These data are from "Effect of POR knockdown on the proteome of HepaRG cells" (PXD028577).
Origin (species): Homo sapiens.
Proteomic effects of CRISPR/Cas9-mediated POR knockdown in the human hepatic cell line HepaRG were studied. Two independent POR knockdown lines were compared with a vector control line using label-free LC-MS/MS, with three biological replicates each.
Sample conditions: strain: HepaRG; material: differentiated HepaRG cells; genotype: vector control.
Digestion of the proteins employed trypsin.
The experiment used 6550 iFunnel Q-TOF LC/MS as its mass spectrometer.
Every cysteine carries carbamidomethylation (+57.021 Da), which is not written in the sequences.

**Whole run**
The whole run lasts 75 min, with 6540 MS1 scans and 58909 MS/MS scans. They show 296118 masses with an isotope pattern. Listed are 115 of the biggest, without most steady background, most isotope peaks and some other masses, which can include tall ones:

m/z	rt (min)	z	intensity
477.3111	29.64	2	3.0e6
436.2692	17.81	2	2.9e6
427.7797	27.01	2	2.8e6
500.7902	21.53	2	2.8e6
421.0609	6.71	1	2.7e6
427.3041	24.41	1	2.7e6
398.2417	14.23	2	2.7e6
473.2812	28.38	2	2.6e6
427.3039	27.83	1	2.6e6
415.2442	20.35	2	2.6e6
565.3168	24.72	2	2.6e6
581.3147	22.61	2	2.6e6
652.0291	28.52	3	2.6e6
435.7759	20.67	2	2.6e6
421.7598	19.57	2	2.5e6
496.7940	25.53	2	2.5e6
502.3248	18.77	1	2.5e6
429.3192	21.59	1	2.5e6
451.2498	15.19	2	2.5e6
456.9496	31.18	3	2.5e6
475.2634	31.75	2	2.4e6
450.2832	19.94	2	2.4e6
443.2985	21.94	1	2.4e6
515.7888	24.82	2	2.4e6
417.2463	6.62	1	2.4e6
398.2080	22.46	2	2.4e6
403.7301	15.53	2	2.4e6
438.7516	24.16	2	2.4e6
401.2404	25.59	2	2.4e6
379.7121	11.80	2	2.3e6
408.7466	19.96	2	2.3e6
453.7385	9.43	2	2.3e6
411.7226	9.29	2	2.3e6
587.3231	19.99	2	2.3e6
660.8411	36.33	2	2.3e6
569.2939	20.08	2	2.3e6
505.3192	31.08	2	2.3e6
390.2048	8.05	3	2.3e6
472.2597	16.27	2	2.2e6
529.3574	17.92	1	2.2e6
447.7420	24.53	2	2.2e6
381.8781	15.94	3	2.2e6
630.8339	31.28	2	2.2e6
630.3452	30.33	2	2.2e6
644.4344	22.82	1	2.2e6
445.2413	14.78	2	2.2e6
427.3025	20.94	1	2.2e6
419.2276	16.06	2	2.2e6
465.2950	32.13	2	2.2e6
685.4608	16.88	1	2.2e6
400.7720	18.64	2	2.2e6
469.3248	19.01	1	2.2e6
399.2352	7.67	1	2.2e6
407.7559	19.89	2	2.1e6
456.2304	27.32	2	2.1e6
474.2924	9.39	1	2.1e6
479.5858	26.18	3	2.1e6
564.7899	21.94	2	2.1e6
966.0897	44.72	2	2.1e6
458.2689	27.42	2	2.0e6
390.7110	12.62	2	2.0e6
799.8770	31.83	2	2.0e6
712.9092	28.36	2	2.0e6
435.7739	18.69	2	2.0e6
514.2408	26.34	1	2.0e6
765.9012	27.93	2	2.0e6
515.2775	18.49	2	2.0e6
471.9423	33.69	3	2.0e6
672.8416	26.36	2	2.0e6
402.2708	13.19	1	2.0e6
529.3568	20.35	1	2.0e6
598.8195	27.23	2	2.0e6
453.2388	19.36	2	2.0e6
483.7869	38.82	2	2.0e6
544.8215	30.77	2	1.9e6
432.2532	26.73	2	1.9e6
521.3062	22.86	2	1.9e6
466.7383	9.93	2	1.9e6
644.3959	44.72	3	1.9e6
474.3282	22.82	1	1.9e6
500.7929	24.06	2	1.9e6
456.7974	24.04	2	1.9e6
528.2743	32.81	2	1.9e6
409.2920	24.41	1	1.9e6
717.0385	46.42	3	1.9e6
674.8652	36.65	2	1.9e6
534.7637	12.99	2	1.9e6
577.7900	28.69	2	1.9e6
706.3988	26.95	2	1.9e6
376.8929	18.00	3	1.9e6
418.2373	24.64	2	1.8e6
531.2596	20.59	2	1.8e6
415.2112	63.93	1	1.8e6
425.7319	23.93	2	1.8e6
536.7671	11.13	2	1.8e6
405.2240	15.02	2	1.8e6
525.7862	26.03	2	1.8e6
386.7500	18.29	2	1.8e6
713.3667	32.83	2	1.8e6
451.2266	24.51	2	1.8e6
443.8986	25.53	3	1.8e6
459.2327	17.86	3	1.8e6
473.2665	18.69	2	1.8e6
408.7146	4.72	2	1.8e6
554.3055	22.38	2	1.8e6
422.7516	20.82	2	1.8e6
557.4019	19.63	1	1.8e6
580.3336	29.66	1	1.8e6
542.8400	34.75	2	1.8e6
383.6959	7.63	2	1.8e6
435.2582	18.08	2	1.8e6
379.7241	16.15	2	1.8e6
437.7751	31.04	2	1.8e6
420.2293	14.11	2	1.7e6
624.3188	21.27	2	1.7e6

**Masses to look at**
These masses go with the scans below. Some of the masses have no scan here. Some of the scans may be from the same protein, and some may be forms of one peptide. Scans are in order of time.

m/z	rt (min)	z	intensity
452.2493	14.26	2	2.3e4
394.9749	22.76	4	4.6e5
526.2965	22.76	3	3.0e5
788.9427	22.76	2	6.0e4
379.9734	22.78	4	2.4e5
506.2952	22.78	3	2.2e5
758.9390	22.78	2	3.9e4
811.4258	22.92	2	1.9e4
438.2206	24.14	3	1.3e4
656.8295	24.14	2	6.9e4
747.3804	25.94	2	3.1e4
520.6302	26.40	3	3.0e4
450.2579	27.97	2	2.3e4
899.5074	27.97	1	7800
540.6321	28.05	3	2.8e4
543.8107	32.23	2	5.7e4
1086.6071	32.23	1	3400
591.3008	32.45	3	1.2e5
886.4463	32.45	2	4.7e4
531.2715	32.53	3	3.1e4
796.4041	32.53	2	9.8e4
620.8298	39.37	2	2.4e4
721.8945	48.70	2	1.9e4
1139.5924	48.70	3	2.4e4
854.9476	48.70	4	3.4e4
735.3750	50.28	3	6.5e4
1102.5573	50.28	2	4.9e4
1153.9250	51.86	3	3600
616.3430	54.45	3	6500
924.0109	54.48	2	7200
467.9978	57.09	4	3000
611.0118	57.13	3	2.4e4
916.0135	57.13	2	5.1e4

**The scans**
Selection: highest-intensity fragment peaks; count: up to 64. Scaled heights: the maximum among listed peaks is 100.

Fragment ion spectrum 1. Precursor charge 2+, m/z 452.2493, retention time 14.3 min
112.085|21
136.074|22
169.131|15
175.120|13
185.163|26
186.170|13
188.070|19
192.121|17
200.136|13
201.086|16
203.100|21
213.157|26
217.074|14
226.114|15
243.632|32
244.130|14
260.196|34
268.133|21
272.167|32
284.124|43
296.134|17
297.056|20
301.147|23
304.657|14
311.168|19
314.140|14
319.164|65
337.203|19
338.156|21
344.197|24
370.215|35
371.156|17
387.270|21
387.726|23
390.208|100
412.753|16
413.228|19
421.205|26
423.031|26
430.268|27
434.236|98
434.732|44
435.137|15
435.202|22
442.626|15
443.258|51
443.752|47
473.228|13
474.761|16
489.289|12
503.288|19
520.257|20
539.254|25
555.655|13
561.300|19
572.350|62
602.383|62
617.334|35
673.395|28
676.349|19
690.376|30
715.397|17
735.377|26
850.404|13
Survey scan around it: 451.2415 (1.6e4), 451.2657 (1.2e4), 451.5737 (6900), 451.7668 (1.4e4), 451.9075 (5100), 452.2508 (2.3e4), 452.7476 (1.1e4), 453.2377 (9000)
Fragment annotation: y1 +R (175.120), y3 +VI (387.270), y5 +GQ (572.350), y6 +T (673.395), y6++ (337.203), y7++ +T (387.726), b4-H2O (371.156), a2 (203.100)
Candidate: [+42.0106]-STTGQVIR
How sure: 90%
Protein: Alcohol dehydrogenase 6 (ADH6, P28332)

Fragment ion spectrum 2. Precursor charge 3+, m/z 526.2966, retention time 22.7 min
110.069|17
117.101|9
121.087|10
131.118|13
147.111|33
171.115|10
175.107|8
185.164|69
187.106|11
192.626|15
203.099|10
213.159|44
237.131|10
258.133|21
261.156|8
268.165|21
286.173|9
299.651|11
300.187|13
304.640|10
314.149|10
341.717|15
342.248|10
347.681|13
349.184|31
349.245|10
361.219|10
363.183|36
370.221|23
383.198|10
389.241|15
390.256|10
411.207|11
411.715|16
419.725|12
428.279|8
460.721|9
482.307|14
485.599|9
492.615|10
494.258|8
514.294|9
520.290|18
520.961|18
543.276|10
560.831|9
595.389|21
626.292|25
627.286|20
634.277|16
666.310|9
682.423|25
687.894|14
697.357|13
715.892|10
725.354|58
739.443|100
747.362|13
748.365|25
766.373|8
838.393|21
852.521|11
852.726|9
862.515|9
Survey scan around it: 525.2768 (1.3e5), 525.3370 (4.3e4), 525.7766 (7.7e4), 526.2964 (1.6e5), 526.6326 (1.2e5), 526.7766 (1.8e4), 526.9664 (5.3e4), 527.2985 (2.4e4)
Fragment annotation: y1 +K (147.111), y4 +VHV (482.307), y5 +L (595.389), y6 +S (682.423), y6++ (341.717), y7 +G (739.443), y7++ (370.221), y8 +L (852.521), y13++ (687.894), y14+++ +T (492.615), b2 +TT (203.099), b6 (626.292), b7 +V (725.354), b7++ (363.183), b8++ +L (419.725), b14++ (715.892), y7-H2O++ (361.219), b6-H2O++ (304.640), b8-NH3++ (411.207), a2 (175.107), a7 (697.357), prec-H2O+++ (520.290), VL-CO internal (185.164), VL internal (213.159), imm(H) (110.069)
Candidate: TTHTGQVLGSLVHVK
How sure: 99%
Protein: Cocaine esterase (CES2, O00748)

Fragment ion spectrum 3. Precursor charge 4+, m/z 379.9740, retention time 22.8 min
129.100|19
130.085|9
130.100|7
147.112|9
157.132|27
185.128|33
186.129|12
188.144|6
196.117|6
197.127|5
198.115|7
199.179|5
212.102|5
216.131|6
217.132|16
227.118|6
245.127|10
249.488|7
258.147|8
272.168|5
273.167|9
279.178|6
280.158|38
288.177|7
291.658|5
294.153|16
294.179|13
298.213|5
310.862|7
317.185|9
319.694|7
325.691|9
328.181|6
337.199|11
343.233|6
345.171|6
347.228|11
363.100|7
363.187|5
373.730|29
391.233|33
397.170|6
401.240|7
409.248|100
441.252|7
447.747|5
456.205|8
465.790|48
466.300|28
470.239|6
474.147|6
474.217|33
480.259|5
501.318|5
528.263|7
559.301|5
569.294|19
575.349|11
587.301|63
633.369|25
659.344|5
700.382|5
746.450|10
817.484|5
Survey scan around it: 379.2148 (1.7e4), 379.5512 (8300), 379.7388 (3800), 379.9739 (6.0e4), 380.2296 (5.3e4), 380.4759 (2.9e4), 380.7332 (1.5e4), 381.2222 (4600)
Fragment annotation: y1 +K (147.112), y2 +F (294.179), y3 +P (391.233), y3++ (196.117), y5 +NK (633.369), y5++ (317.185), y6 +I (746.450), y6++ (373.730), y6+++ (249.488), y7 +A (817.484), y7++ (409.248), y7+++ (273.167), y8++ +L (465.790), y8+++ (310.862), b2 +SK (216.131), b3 +E (345.171), b4 +E (474.217), b5 +I (587.301), b5++ (294.153), b6 +L (700.382), y1-H2O (129.100), y1-NH3 (130.085), b4-H2O (456.205), b5-H2O (569.294), a5 (559.301), LA-CO internal (157.132), LA internal (185.128), PF-CO internal (217.132), PF internal (245.127), LA internal M+1 (186.129)
Candidate: SKEEILAINKPFK
How sure: 99%
Protein: Cocaine esterase (CES2, O00748)

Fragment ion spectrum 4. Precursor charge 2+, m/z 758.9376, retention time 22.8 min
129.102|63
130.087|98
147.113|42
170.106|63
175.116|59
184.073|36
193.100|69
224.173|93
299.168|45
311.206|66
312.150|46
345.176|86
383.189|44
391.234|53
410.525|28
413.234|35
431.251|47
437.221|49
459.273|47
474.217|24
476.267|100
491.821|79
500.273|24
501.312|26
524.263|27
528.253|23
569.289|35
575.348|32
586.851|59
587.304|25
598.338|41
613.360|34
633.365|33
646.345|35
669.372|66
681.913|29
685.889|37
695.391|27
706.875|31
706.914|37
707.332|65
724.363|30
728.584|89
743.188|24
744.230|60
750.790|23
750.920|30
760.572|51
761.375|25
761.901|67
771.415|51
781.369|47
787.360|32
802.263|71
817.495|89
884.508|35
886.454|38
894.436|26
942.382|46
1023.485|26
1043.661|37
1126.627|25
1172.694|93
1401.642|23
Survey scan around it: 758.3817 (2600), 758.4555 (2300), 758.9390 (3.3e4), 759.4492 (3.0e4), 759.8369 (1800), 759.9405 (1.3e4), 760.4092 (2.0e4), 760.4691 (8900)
The same neutral mass as scan 3, at another charge and at about the same time. The peaks in common include that scan's b3, b4, b5, y1, y3, y5 and y7.
Fragment annotation: y1 +K (147.113), y3 +PF (391.234), y5 +NK (633.365), y7 +AI (817.495), y9 +IL (1043.661), y10 +E (1172.694), y10++ (586.851), b3 +SKE (345.176), b4 +E (474.217), b5 +I (587.304), b7 +LA (771.415), b8 +I (884.508), b10 +NK (1126.627), b12++ +PF (685.889), y1-H2O (129.102), y1-NH3 (130.087), y12-NH3++ (706.914), b5-H2O (569.289), KEEI internal (500.273)
Candidate: SKEEILAINKPFK
How sure: 99%
Protein: Cocaine esterase (CES2, O00748)

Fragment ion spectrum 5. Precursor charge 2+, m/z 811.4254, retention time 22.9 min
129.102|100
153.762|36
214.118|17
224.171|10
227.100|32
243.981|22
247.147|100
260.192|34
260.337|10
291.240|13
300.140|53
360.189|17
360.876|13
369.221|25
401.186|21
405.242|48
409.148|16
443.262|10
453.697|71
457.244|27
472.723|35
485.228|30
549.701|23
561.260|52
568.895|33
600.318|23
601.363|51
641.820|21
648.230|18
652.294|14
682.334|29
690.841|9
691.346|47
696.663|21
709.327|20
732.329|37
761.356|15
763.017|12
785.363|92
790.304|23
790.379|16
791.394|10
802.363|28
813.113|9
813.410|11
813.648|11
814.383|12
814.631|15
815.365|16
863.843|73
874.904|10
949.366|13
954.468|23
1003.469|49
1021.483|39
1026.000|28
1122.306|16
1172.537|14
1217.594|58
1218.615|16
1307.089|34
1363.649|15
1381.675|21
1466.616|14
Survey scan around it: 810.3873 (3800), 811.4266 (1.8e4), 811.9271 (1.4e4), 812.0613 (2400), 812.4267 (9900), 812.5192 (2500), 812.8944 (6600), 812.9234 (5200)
Fragment annotation: y2 +LK (260.192), y6 (761.356), y8 +PY (1021.483), y10 +PV (1217.594), y11++ +Y (690.841), b3 +KIY (405.242), b5 +PV (601.363), y1-H2O (129.102), y8-H2O (1003.469), y11-NH3 (1363.649), y11-NH3++ (682.334), b2-H2O (224.171)
Candidate: KIYPVPYDQEELK
How sure: 90%
Protein: UDP-glucuronosyltransferase 1A6 (UGT1A6, P19224)

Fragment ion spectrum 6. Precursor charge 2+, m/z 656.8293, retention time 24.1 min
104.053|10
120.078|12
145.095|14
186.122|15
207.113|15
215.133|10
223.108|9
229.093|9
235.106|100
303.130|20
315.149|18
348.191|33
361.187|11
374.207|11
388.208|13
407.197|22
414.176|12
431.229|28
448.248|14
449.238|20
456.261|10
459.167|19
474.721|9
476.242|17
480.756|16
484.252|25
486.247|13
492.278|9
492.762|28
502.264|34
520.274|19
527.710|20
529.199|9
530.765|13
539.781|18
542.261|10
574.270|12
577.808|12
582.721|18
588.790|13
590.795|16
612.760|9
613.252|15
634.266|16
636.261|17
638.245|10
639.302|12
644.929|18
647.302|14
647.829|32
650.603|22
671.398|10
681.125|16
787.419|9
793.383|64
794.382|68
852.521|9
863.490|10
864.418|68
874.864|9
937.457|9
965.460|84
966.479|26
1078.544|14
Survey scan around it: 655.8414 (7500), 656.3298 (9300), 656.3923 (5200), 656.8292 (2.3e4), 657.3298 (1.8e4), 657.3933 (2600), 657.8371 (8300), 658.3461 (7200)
Fragment annotation: y6 (793.383), y7 +A (864.418), y8 +T (965.460), y9 +L (1078.544), y9++ (539.781), b2 +SF (235.106), b3 +L (348.191), b4 +T (449.238), b5 +A (520.274), y8-NH3++ (474.721), b4-H2O (431.229), b5-H2O (502.264), a2 (207.113), a5 (492.278), prec-H2O++ (647.829), imm(F) (120.078)
Candidate: SFLTAPQTEYR
How sure: 90%
Protein: UDP-glucuronosyltransferase 1A6 (UGT1A6, P19224)

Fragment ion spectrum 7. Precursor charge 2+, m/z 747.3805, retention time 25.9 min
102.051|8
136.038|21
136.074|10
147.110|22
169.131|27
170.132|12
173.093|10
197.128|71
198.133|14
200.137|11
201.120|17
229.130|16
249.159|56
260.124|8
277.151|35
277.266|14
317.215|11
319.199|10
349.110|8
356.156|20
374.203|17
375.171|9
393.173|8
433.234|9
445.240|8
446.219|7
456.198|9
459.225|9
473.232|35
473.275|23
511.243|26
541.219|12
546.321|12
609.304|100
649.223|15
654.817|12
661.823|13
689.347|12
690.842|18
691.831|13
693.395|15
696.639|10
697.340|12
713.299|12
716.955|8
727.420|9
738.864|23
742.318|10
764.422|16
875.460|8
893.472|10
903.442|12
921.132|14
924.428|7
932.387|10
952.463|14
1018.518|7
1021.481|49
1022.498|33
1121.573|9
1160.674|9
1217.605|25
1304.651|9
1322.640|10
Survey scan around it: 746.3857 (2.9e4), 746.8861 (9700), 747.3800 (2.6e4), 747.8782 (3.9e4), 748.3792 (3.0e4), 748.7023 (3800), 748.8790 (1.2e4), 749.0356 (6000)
Against scan 5, the neutral mass is about 128.09 Da lighter. Recurring here: scan 5's y8, y10 and y11++. Moved by the same mass: that scan's b3 to 277.151 (b2 here), b5 to 473.275 (b4 here).
Fragment annotation: y1 +K (147.110), y7 (924.428), y8 +P (1021.481), y8++ (511.243), y10 +PV (1217.605), y10++ (609.304), y11++ +Y (690.842), b2 +IY (277.151), b3 +P (374.203), b4 +V (473.275), a2 (249.159), prec-NH3++ (738.864), imm(Y) (136.074)
Candidate: IYPVPYDQEELK
How sure: 99%
Protein: UDP-glucuronosyltransferase 1A6 (UGT1A6, P19224)
Probably mixed in: TASNVEEAFINTAK/2 at m/z 747.88, with b2 (173.093), b3 (260.124), y3 (319.199), b5 (473.232), y5 (546.321), y6 (693.395), y8 (893.472), y10 (1121.573)

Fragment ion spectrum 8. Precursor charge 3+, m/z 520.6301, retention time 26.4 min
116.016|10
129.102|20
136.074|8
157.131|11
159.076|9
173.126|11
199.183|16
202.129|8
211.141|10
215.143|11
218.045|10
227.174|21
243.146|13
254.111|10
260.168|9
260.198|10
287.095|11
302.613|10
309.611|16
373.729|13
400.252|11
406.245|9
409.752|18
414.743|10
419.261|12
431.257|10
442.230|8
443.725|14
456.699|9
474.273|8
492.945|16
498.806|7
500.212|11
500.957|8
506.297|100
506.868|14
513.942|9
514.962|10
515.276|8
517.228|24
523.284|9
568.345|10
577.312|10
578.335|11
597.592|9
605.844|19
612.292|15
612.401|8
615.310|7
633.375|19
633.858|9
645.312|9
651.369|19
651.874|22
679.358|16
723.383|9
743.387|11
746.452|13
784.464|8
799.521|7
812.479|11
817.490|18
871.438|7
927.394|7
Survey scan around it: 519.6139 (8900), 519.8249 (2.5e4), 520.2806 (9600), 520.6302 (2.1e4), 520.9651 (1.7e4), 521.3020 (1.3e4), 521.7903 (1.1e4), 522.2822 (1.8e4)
Compared with scan 3, this peptide measures about 43.00 Da heavier. Shared peaks include that scan's y5, y6, y6++ and y7. Moved by the same mass: scan 3's b4 to 517.228, b6 to 743.387.
Fragment annotation: y4++ (260.168), y5 +N (633.375), y6 +I (746.452), y6++ (373.729), y7 +A (817.490), y11++ (651.369), b4 (517.228), b6 +IL (743.387), b11++ (633.858), y1-H2O (129.102), y10-NH3++ (578.335), b5-H2O (612.292), prec-NH3+++ (514.962), y11++ M+1 (651.874)
Candidate: [+43.0058]-SKEEILAINKPFK
How sure: 70%
Runners-up: SK[+43.0058]EEILAINKPFK (prob. 15%)
The peaks do not settle the modification site.
Protein: Cocaine esterase (CES2, O00748)

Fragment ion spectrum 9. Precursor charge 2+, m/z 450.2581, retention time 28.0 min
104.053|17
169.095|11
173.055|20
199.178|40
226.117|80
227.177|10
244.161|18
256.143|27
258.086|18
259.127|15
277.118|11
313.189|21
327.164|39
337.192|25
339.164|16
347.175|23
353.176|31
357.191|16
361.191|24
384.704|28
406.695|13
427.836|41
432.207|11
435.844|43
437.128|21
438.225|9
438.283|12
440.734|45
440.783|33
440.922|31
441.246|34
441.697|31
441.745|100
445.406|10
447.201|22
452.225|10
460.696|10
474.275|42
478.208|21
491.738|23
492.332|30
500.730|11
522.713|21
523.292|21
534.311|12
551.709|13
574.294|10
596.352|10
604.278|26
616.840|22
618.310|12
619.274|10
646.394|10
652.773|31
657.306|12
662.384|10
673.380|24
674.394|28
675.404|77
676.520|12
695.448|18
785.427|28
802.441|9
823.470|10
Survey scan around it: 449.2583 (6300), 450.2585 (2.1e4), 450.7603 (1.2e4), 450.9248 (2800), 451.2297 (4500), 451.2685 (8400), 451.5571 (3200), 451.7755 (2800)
Fragment annotation: y2 +WR (361.191), y3 +L (474.275), y5 +TV (674.394), y6 +Q (802.441), b2 +PQ (226.117), b3 +T (327.164), y6-NH3 (785.427), prec-H2O++ (441.246), prec-NH3++ (441.745)
Candidate: PQTVLWR
How sure: 90%
Protein: UDP-glucuronosyltransferase 1A6 (UGT1A6, P19224) (or a close relative)

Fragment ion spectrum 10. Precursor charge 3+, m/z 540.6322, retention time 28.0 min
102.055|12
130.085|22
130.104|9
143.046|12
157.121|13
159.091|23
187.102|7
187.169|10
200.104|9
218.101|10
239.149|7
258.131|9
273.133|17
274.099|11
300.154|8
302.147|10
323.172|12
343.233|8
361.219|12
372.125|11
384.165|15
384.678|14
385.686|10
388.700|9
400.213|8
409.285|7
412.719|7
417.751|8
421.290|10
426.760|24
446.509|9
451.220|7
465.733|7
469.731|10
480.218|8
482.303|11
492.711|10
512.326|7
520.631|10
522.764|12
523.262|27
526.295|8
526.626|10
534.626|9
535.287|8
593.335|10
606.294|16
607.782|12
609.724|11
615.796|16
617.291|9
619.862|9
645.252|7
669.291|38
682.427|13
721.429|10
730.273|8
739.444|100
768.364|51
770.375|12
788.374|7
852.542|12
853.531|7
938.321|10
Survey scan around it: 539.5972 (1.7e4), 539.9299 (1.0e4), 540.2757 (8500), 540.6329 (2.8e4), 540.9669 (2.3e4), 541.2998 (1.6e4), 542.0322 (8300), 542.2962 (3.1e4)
Fragment annotation: y4 (482.303), y6 +SL (682.427), y7 +G (739.444), y8 +L (852.542), y8++ (426.760), b6 (669.291), b7 +V (768.364), b7++ (384.678), b9++ +LG (469.731), y1-NH3 (130.085), y7-H2O (721.429), y7-H2O++ (361.219), prec-H2O+++ (534.626)
Candidate: [+43.0058]-TTHTGQVLGSLVHVK
How sure: 30%
Protein: Cocaine esterase (CES2, O00748), if the peptide is right

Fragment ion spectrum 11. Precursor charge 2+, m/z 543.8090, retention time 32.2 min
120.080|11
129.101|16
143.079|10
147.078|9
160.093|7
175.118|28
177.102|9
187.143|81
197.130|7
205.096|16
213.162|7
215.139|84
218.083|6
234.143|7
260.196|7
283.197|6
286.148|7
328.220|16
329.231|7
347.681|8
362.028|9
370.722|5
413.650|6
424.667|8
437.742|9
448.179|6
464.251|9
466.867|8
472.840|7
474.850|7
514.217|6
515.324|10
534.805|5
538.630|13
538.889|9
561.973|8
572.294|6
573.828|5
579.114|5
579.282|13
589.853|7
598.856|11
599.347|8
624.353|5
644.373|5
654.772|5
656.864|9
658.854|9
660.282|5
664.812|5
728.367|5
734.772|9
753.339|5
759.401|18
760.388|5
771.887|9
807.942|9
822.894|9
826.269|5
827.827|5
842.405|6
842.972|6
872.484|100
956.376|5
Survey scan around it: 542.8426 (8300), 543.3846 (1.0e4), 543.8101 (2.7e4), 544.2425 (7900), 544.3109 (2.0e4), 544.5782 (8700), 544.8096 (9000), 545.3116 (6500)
Fragment annotation: y1 +R (175.118), y4 +LVQ (515.324), y5 +E (644.373), y6 +D (759.401), y7 +L (872.484), b2 +TI (215.139), b3 +L (328.220), b5 +DE (572.294), y2-NH3 (286.148), b2-H2O (197.130), a2 (187.143), prec-H2O++ (534.805)
Candidate: TILDELVQR
How sure: 99%
Protein: UDP-glucuronosyltransferase 2B4 (UGT2B4, P06133)

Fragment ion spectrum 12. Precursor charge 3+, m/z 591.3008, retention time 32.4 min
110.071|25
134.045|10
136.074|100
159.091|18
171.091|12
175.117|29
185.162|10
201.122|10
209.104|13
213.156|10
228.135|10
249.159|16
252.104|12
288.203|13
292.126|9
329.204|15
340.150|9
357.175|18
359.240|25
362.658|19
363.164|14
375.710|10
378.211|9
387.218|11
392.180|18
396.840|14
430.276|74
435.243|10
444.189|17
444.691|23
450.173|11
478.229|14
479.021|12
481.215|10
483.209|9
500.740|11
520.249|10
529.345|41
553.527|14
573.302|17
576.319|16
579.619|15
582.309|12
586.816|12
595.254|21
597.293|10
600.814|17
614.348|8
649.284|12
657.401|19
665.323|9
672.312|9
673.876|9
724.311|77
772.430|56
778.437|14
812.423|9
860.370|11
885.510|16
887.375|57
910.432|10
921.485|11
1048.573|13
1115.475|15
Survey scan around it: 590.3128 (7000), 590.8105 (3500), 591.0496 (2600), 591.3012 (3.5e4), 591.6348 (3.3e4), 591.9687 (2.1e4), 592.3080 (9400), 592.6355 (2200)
Fragment annotation: y1 +R (175.117), y2 +L (288.203), y3 +A (359.240), y4 +A (430.276), y5 +V (529.345), y6 +Q (657.401), y6++ (329.204), y7 +D (772.430), y8 +L (885.510), y9 +Y (1048.573), b2 +HA (209.104), b5 +TGN (481.215), b7 +WG (724.311), b7++ (362.658), b8 +Y (887.375), b8++ (444.189), b9++ +L (500.740), b10 +D (1115.475), y7-NH3++ (378.211), b6-H2O (649.284), QV internal (228.135), LDQ internal (357.175), YLD internal (392.180), WGYL internal (520.249), imm(H) (110.071), imm(Y) (136.074), imm(W) (159.091)
Candidate: HATGNWGYLDQVAALR
How sure: 99%
Protein: Cocaine esterase (CES2, O00748)

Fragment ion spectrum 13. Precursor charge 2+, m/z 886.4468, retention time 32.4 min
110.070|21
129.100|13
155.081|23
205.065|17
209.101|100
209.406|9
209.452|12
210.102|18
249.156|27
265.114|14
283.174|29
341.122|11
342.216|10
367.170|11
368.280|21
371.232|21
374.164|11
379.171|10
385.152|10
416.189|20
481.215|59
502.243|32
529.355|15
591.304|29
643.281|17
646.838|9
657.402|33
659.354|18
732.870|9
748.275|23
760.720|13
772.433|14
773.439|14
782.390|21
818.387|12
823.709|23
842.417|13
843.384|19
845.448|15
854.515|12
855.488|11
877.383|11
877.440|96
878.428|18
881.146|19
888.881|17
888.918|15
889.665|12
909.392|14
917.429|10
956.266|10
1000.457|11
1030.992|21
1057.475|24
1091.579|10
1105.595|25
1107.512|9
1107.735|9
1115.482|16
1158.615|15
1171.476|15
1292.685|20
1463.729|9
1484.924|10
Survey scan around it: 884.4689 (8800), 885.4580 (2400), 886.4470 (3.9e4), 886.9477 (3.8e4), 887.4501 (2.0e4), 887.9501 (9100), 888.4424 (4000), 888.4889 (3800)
Same neutral mass as scan 12, at another charge and at about the same time. Shared peaks include that scan's b2, b5, b10, y6 and y7.
Fragment annotation: y6 (657.402), y7 +D (772.433), y10 +GYL (1105.595), y14++ (782.390), b2 +HA (209.101), b4 +TG (367.170), b5 +N (481.215), b9 (1000.457), b10 +D (1115.482), y3-NH3 (342.216), prec-H2O++ (877.440), imm(H) (110.070), b2 M+1 (210.102)
Candidate: HATGNWGYLDQVAALR
How sure: 90%
Protein: Cocaine esterase (CES2, O00748)

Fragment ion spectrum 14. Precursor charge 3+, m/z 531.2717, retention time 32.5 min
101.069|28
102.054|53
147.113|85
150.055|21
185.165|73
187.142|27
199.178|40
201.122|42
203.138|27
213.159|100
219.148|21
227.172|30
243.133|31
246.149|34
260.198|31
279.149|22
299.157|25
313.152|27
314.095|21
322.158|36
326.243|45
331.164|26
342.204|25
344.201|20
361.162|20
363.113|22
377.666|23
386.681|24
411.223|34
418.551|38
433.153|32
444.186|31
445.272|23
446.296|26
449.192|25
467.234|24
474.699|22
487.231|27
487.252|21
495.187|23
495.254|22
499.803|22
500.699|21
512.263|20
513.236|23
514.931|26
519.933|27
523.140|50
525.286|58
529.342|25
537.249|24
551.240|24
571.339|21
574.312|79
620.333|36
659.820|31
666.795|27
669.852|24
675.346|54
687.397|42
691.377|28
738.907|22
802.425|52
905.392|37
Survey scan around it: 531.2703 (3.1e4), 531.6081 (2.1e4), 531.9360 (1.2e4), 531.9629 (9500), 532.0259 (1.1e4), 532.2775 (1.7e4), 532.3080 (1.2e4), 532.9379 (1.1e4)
Fragment annotation: y1 +K (147.113), y2 +L (260.198), y4 +NA (445.272), y5 +E (574.312), y6 +L (687.397), y6++ (344.201), y7 +D (802.425), b2 +VL (213.159), b3 +E (342.204), b8 (905.392), y5-NH3++ (279.149), a2 (185.165), TSED internal (433.153), imm(E) (102.054)
Candidate: VLEMTSEDLENALK
How sure: 90%
Protein: UDP-glucuronosyltransferase 1A6 (UGT1A6, P19224) (or a close relative)

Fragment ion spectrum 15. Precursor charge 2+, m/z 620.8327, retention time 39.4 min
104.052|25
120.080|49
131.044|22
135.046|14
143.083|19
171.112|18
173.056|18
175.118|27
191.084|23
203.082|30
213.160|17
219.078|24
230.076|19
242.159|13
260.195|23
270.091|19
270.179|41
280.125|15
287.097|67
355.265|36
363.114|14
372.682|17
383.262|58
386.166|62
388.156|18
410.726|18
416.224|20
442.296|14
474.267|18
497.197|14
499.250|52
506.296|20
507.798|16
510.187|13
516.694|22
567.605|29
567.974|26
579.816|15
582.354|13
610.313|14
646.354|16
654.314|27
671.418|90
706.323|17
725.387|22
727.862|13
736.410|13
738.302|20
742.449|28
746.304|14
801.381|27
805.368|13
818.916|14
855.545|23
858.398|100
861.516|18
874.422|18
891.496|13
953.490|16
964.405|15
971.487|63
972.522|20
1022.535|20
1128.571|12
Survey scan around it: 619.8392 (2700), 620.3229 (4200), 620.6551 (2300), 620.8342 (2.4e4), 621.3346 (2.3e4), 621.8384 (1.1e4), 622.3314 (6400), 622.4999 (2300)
Fragment annotation: y6 (654.314), y7 +F (801.381), y8 +G (858.398), y9 +L (971.487), b2 +LG (171.112), b3 +V (270.179), b4 +L (383.262), y9-H2O (953.490), imm(F) (120.080)
Candidate: LGVLGFFSTGDK
How sure: 90%
Protein: Cocaine esterase (CES2, O00748)

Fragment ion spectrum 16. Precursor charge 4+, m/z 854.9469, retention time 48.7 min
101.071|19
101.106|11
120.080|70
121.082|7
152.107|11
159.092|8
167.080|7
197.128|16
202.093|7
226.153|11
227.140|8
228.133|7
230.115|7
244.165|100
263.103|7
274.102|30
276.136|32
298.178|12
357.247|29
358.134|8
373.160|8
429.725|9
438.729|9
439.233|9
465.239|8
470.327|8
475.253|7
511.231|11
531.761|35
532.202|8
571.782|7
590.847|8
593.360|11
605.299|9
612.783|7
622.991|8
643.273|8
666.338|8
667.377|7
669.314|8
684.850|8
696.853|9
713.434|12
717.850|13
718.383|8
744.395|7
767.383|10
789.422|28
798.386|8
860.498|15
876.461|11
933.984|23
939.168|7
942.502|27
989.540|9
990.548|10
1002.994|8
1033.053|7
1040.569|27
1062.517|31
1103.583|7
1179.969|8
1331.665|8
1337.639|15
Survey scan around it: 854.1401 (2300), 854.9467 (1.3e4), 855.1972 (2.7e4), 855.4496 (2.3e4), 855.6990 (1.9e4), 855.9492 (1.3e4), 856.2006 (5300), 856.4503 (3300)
Fragment annotation: y2 +PK (244.165), y3 +I (357.247), y4 +L (470.327), y6 +GW (713.434), y7 +F (860.498), y8 +E (989.540), y9 +N (1103.583), y11 +NN (1331.665), y11++ (666.338), y17++ (942.502), y19++ +PV (1040.569), b5 (605.299), b6 +L (718.383), b7 +A (789.422), b8 +S (876.461), b8++ (438.729), b10 +AD (1062.517), b10++ (531.761), b12 +FQ (1337.639), b13++ +P (717.850), b14++ +V (767.383), y2-H2O (226.153), y2-NH3 (227.140), y17-NH3++ (933.984), b8-H2O++ (429.725), b9-H2O++ (465.239), PV internal (197.128), DF internal (263.103), SAD internal (274.102), NNE internal (358.134), PVPSIV internal (593.360), imm(Q) (101.071), imm(K) (101.106), imm(F) (120.080), imm(W) (159.092), imm(F) M+1 (121.082), b8++ M+1 (439.233), y8 M+1 (990.548)
Candidate: HPQELLASADFQPVPSIVGVNNNEFGWLIPK
How sure: 99%
Protein: Cocaine esterase (CES2, O00748)

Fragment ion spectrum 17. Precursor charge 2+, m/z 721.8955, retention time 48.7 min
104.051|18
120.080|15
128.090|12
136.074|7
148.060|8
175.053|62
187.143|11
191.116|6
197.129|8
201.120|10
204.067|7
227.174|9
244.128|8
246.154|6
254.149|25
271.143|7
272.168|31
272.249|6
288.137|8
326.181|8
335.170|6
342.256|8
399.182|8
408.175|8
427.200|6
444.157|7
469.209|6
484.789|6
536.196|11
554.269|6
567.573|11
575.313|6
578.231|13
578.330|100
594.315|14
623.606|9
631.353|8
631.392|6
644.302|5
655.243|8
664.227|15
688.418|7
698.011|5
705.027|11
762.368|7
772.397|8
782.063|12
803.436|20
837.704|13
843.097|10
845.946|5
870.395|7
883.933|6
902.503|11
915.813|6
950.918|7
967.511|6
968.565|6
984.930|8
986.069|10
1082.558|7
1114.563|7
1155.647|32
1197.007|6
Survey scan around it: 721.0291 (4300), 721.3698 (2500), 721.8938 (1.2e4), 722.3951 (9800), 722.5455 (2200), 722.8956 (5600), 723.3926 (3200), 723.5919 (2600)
Fragment annotation: y2 +PR (272.168), y5 +VFL (631.392), y6 +G (688.418), y7 +D (803.436), y8 +V (902.503), y11 +PGV (1155.647), y11++ (578.330), b1 +[+43.0058]-M (175.053), b2 +I (288.137), PGV internal (254.149), imm(M) (104.051), imm(F) (120.080)
Candidate: [+43.0058]-MIPGVVDGVFLPR
How sure: 90%
Protein: Cocaine esterase (CES2, O00748)

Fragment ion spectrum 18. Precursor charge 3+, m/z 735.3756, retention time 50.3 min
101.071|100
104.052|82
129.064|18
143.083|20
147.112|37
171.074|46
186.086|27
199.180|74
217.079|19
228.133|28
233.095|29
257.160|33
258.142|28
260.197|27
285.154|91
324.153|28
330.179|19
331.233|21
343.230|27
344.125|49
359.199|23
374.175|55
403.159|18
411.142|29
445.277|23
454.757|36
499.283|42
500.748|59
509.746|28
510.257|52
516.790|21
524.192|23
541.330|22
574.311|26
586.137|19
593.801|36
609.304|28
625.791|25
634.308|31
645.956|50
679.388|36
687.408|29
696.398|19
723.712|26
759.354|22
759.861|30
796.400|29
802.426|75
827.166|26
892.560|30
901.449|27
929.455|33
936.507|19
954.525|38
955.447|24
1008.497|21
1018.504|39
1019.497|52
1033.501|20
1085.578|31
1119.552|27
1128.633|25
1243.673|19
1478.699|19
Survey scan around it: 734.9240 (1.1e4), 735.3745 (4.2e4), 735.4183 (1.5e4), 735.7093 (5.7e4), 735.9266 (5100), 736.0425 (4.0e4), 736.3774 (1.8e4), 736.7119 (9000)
Against scan 14, the neutral mass is about 612.31 Da heavier. The peaks in common include that scan's y1, y2, y4, y5, y6 and y7. Moved by the same mass: scan 14's b3 to 954.525 (b10 here).
Fragment annotation: y1 +K (147.112), y2 +L (260.197), y3 +A (331.233), y4 +N (445.277), y5 +E (574.311), y6 +L (687.408), y7 +D (802.426), y9 +SE (1018.504), y9++ (509.746), y10 +T (1119.552), y11++ +M (625.791), y14++ +VLE (796.400), b2 +GA (129.064), b3 +G (186.086), b4 +V (285.154), b6 +TL (499.283), b10 (954.525), b11 +M (1085.578), y9-H2O++ (500.748), y16-NH3++ (901.449), b10-H2O (936.507), a2 (101.071), a4 (257.160), SE internal (217.079), LN internal (228.133), MT internal (233.095), GVT internal (258.142), LEM internal (374.175), imm(M) (104.052)
Candidate: GAGVTLNVLEMTSEDLENALK
How sure: 99%
Protein: UDP-glucuronosyltransferase 1A6 (UGT1A6, P19224) (or a close relative)

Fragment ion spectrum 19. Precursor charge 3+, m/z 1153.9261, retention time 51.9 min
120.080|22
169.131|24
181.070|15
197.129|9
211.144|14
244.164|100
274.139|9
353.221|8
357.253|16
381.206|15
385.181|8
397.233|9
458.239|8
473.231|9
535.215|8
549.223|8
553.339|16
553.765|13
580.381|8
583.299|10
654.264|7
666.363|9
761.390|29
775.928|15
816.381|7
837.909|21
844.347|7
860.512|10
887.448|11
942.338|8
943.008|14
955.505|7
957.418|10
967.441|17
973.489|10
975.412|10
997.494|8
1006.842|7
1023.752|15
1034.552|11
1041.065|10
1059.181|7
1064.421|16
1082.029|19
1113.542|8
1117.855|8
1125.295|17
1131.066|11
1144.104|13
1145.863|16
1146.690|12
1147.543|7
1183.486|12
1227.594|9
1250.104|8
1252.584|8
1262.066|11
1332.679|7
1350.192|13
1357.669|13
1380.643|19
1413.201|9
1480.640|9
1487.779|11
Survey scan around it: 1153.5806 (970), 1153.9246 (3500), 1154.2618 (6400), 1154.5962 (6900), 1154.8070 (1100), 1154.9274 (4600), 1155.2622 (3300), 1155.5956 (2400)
Fragment annotation: y2 +PK (244.164), y3 +I (357.253), y7 (860.512), y13 (1487.779), y25++ (1350.192), b1 +[+43.0058]-H (181.070), b6 (761.390), b6++ (381.206), b11 (1252.584), b12 +Q (1380.643), b9-NH3 (973.489), b21-NH3++ (1113.542), b23-NH3++ (1227.594), GVNN internal (385.181), imm(F) (120.080)
Candidate: [+43.0058]-HPQELLASADFQPVPSIVGVNNNEFGWLIPK
How sure: 40%
Protein: Cocaine esterase (CES2, O00748), if the peptide is right

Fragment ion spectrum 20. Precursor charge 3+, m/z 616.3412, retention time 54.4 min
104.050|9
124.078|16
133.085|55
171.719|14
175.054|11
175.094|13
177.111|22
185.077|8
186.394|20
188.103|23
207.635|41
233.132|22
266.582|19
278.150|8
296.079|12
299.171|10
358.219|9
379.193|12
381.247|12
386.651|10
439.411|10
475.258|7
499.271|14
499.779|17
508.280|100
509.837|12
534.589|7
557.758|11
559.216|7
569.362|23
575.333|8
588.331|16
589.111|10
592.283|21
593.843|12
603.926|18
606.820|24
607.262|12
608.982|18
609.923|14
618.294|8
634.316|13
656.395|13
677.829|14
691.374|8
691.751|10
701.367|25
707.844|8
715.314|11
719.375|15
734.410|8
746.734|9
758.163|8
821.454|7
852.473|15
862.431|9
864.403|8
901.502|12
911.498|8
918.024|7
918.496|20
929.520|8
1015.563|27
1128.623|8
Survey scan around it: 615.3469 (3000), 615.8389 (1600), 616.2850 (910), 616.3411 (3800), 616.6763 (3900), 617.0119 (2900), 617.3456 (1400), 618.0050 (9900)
Fragment annotation: y7 (821.454), y8 +P (918.496), y9 +P (1015.563), y9++ (508.280), y10 +L (1128.623), b4 (475.258), b5 +L (588.331), b6 +M (719.375), b8 +LP (929.520), y9-H2O++ (499.271), y13-H2O++ (734.410), b6-H2O (701.367), b8-H2O (911.498), a2 (233.132), imm(M) (104.050)
Candidate: M[+15.9949]LTLLMLPPTFGDLLR
How sure: 85%
Protein: Cocaine esterase (CES2, O00748)

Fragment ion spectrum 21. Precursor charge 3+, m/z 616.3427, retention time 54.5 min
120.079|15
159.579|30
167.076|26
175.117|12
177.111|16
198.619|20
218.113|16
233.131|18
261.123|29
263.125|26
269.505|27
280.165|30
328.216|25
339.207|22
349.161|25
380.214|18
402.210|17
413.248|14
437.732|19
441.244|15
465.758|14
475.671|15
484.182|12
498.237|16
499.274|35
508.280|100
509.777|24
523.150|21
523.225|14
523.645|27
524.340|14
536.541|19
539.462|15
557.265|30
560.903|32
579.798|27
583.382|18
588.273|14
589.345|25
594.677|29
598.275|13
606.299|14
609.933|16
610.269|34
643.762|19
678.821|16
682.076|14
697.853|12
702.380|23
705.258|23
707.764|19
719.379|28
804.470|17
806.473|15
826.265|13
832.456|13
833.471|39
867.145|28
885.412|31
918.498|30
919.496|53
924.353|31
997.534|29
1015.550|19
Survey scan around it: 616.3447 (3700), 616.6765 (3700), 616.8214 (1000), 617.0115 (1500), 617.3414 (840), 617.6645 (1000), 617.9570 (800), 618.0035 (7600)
Fragment annotation: y1 +R (175.117), y8 (918.498), y9 +P (1015.550), y9++ (508.280), b2 +M[+15.9949]L (261.123), b6 (719.379), b7 +L (832.456), y6-H2O (702.380), y9-H2O (997.534), y9-H2O++ (499.274), b5-CH4SO (524.340), a2 (233.131), a7 (804.470), imm(F) (120.079)
Candidate: M[+15.9949]LTLLMLPPTFGDLLR
How sure: 50%
Runners-up: MLTLLM[+15.9949]LPPTFGDLLR (prob. 40%)
The peaks do not settle the modification site.
Protein: Cocaine esterase (CES2, O00748)

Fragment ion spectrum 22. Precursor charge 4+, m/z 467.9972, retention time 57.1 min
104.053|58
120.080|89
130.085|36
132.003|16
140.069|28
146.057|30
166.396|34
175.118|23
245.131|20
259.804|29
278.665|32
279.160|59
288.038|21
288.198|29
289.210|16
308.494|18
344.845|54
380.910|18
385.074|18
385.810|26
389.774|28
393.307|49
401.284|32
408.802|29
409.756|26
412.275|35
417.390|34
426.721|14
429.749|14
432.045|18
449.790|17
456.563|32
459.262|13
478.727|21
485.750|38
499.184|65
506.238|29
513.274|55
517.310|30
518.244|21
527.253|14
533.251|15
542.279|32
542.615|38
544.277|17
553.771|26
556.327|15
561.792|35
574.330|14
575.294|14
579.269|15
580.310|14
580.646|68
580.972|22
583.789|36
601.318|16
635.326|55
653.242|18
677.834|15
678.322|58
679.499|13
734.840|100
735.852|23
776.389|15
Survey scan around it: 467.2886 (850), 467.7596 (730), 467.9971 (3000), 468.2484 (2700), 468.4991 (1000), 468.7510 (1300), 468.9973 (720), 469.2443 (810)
Fragment annotation: y1 +R (175.118), y2 +L (288.198), y3 +L (401.284), y8++ (478.727), y9++ +P (527.253), y10++ +L (583.789), b2 +ML (245.131), b4 +TL (459.262), y9-H2O++ (518.244), imm(M) (104.053), imm(F) (120.080)
Candidate: MLTLLMLPPTFGDLLR and a calcium ion in place of two protons (+37.947 Da), position not fixed by the fragments
How sure: 75%
Protein: Cocaine esterase (CES2, O00748), if the peptide is right

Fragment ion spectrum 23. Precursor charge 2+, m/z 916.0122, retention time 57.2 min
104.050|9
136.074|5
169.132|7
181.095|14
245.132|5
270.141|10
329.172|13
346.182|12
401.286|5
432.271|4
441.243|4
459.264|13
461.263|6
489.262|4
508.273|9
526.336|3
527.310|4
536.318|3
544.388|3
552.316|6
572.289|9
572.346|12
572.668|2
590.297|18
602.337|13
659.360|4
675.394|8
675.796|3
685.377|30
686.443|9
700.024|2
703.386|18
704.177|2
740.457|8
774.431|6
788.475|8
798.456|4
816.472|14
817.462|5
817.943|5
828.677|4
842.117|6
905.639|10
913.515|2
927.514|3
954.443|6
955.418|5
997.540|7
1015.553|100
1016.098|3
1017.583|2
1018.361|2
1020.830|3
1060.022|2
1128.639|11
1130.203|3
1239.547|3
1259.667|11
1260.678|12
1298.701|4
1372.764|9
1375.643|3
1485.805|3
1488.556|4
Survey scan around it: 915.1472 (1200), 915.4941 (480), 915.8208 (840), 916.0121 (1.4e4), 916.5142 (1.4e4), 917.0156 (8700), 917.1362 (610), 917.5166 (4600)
Compared with scan 20, the neutral mass is about 15.99 Da lighter. Shared peaks include scan 20's y9, y9++ and y10. Shifted by that mass: that scan's b4 to 459.264, b5 to 572.346, b6 to 703.386, b8 to 913.515.
Fragment annotation: y3 +LLR (401.286), y9 (1015.553), y9++ (508.273), y10 +L (1128.639), y11 +M (1259.667), y12 +L (1372.764), b2 +ML (245.132), b3 +T (346.182), b4 +L (459.264), b5 +L (572.346), b6 +M (703.386), b7 +L (816.472), b8 +P (913.515), y9-H2O (997.540), b6-H2O (685.377), b7-H2O (798.456), a6 (675.394), a7 (788.475), imm(M) (104.050), y11 M+1 (1260.678)
Candidate: MLTLLMLPPTFGDLLR
How sure: 99%
Protein: Cocaine esterase (CES2, O00748)

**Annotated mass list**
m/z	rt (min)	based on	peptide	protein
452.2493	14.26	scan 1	[+42.0106]-STTGQVIR	ADH6
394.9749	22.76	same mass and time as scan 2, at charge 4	TTHTGQVLGSLVHVK	CES2
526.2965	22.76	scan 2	TTHTGQVLGSLVHVK	CES2
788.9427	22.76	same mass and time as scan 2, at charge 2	TTHTGQVLGSLVHVK	CES2
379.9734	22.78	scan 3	SKEEILAINKPFK	CES2
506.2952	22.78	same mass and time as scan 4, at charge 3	SKEEILAINKPFK	CES2
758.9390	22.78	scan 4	SKEEILAINKPFK	CES2
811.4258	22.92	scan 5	KIYPVPYDQEELK	UGT1A6
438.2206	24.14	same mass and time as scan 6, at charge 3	SFLTAPQTEYR	UGT1A6
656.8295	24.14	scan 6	SFLTAPQTEYR	UGT1A6
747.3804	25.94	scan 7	IYPVPYDQEELK	UGT1A6
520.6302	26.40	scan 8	[+43.0058]-SKEEILAINKPFK (site uncertain)	CES2
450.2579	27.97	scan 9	PQTVLWR	UGT1A6 (or a close relative)
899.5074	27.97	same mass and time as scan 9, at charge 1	PQTVLWR	UGT1A6 (or a close relative)
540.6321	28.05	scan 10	[+43.0058]-TTHTGQVLGSLVHVK (only a guess)	CES2, if the peptide is right
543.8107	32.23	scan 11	TILDELVQR	UGT2B4
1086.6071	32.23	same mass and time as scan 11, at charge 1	TILDELVQR	UGT2B4
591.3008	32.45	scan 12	HATGNWGYLDQVAALR	CES2
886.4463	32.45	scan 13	HATGNWGYLDQVAALR	CES2
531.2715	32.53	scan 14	VLEMTSEDLENALK	UGT1A6 (or a close relative)
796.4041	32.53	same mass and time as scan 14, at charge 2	VLEMTSEDLENALK	UGT1A6 (or a close relative)
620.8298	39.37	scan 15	LGVLGFFSTGDK	CES2
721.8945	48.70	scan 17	[+43.0058]-MIPGVVDGVFLPR	CES2
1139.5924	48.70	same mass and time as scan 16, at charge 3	HPQELLASADFQPVPSIVGVNNNEFGWLIPK	CES2
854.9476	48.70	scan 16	HPQELLASADFQPVPSIVGVNNNEFGWLIPK	CES2
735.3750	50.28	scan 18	GAGVTLNVLEMTSEDLENALK	UGT1A6 (or a close relative)
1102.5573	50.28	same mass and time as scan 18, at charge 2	GAGVTLNVLEMTSEDLENALK	UGT1A6 (or a close relative)
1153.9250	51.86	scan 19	[+43.0058]-HPQELLASADFQPVPSIVGVNNNEFGWLIPK (only a guess)	CES2, if the peptide is right
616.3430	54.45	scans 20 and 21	M[+15.9949]LTLLMLPPTFGDLLR	CES2
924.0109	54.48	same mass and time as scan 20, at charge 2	M[+15.9949]LTLLMLPPTFGDLLR	CES2
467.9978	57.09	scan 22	MLTLLMLPPTFGDLLR + a calcium ion in place of two protons (+37.947 Da) (site open) (uncertain)	CES2, if the peptide is right
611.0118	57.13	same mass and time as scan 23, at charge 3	MLTLLMLPPTFGDLLR	CES2
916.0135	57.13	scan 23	MLTLLMLPPTFGDLLR	CES2

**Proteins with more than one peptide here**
- Scans 2, 3, 4, 8, 12, 13, 15, 16, 17, 20, 21 and 23: 7 peptides of Cocaine esterase (CES2, O00748). These scans cover residues 35-49, 179-206, 296-352 and 375-390 of its 559 residues. Scans 10, 19 and 22 may belong here too.
- Scans 5, 6, 7, 9, 14 and 18: 6 peptides of UDP-glucuronosyltransferase 1A6 (UGT1A6, P19224). These scans cover residues 76-88, 103-113, 329-335 and 407-427 of its 532 residues. 3 of the peptides could also come from a close relative.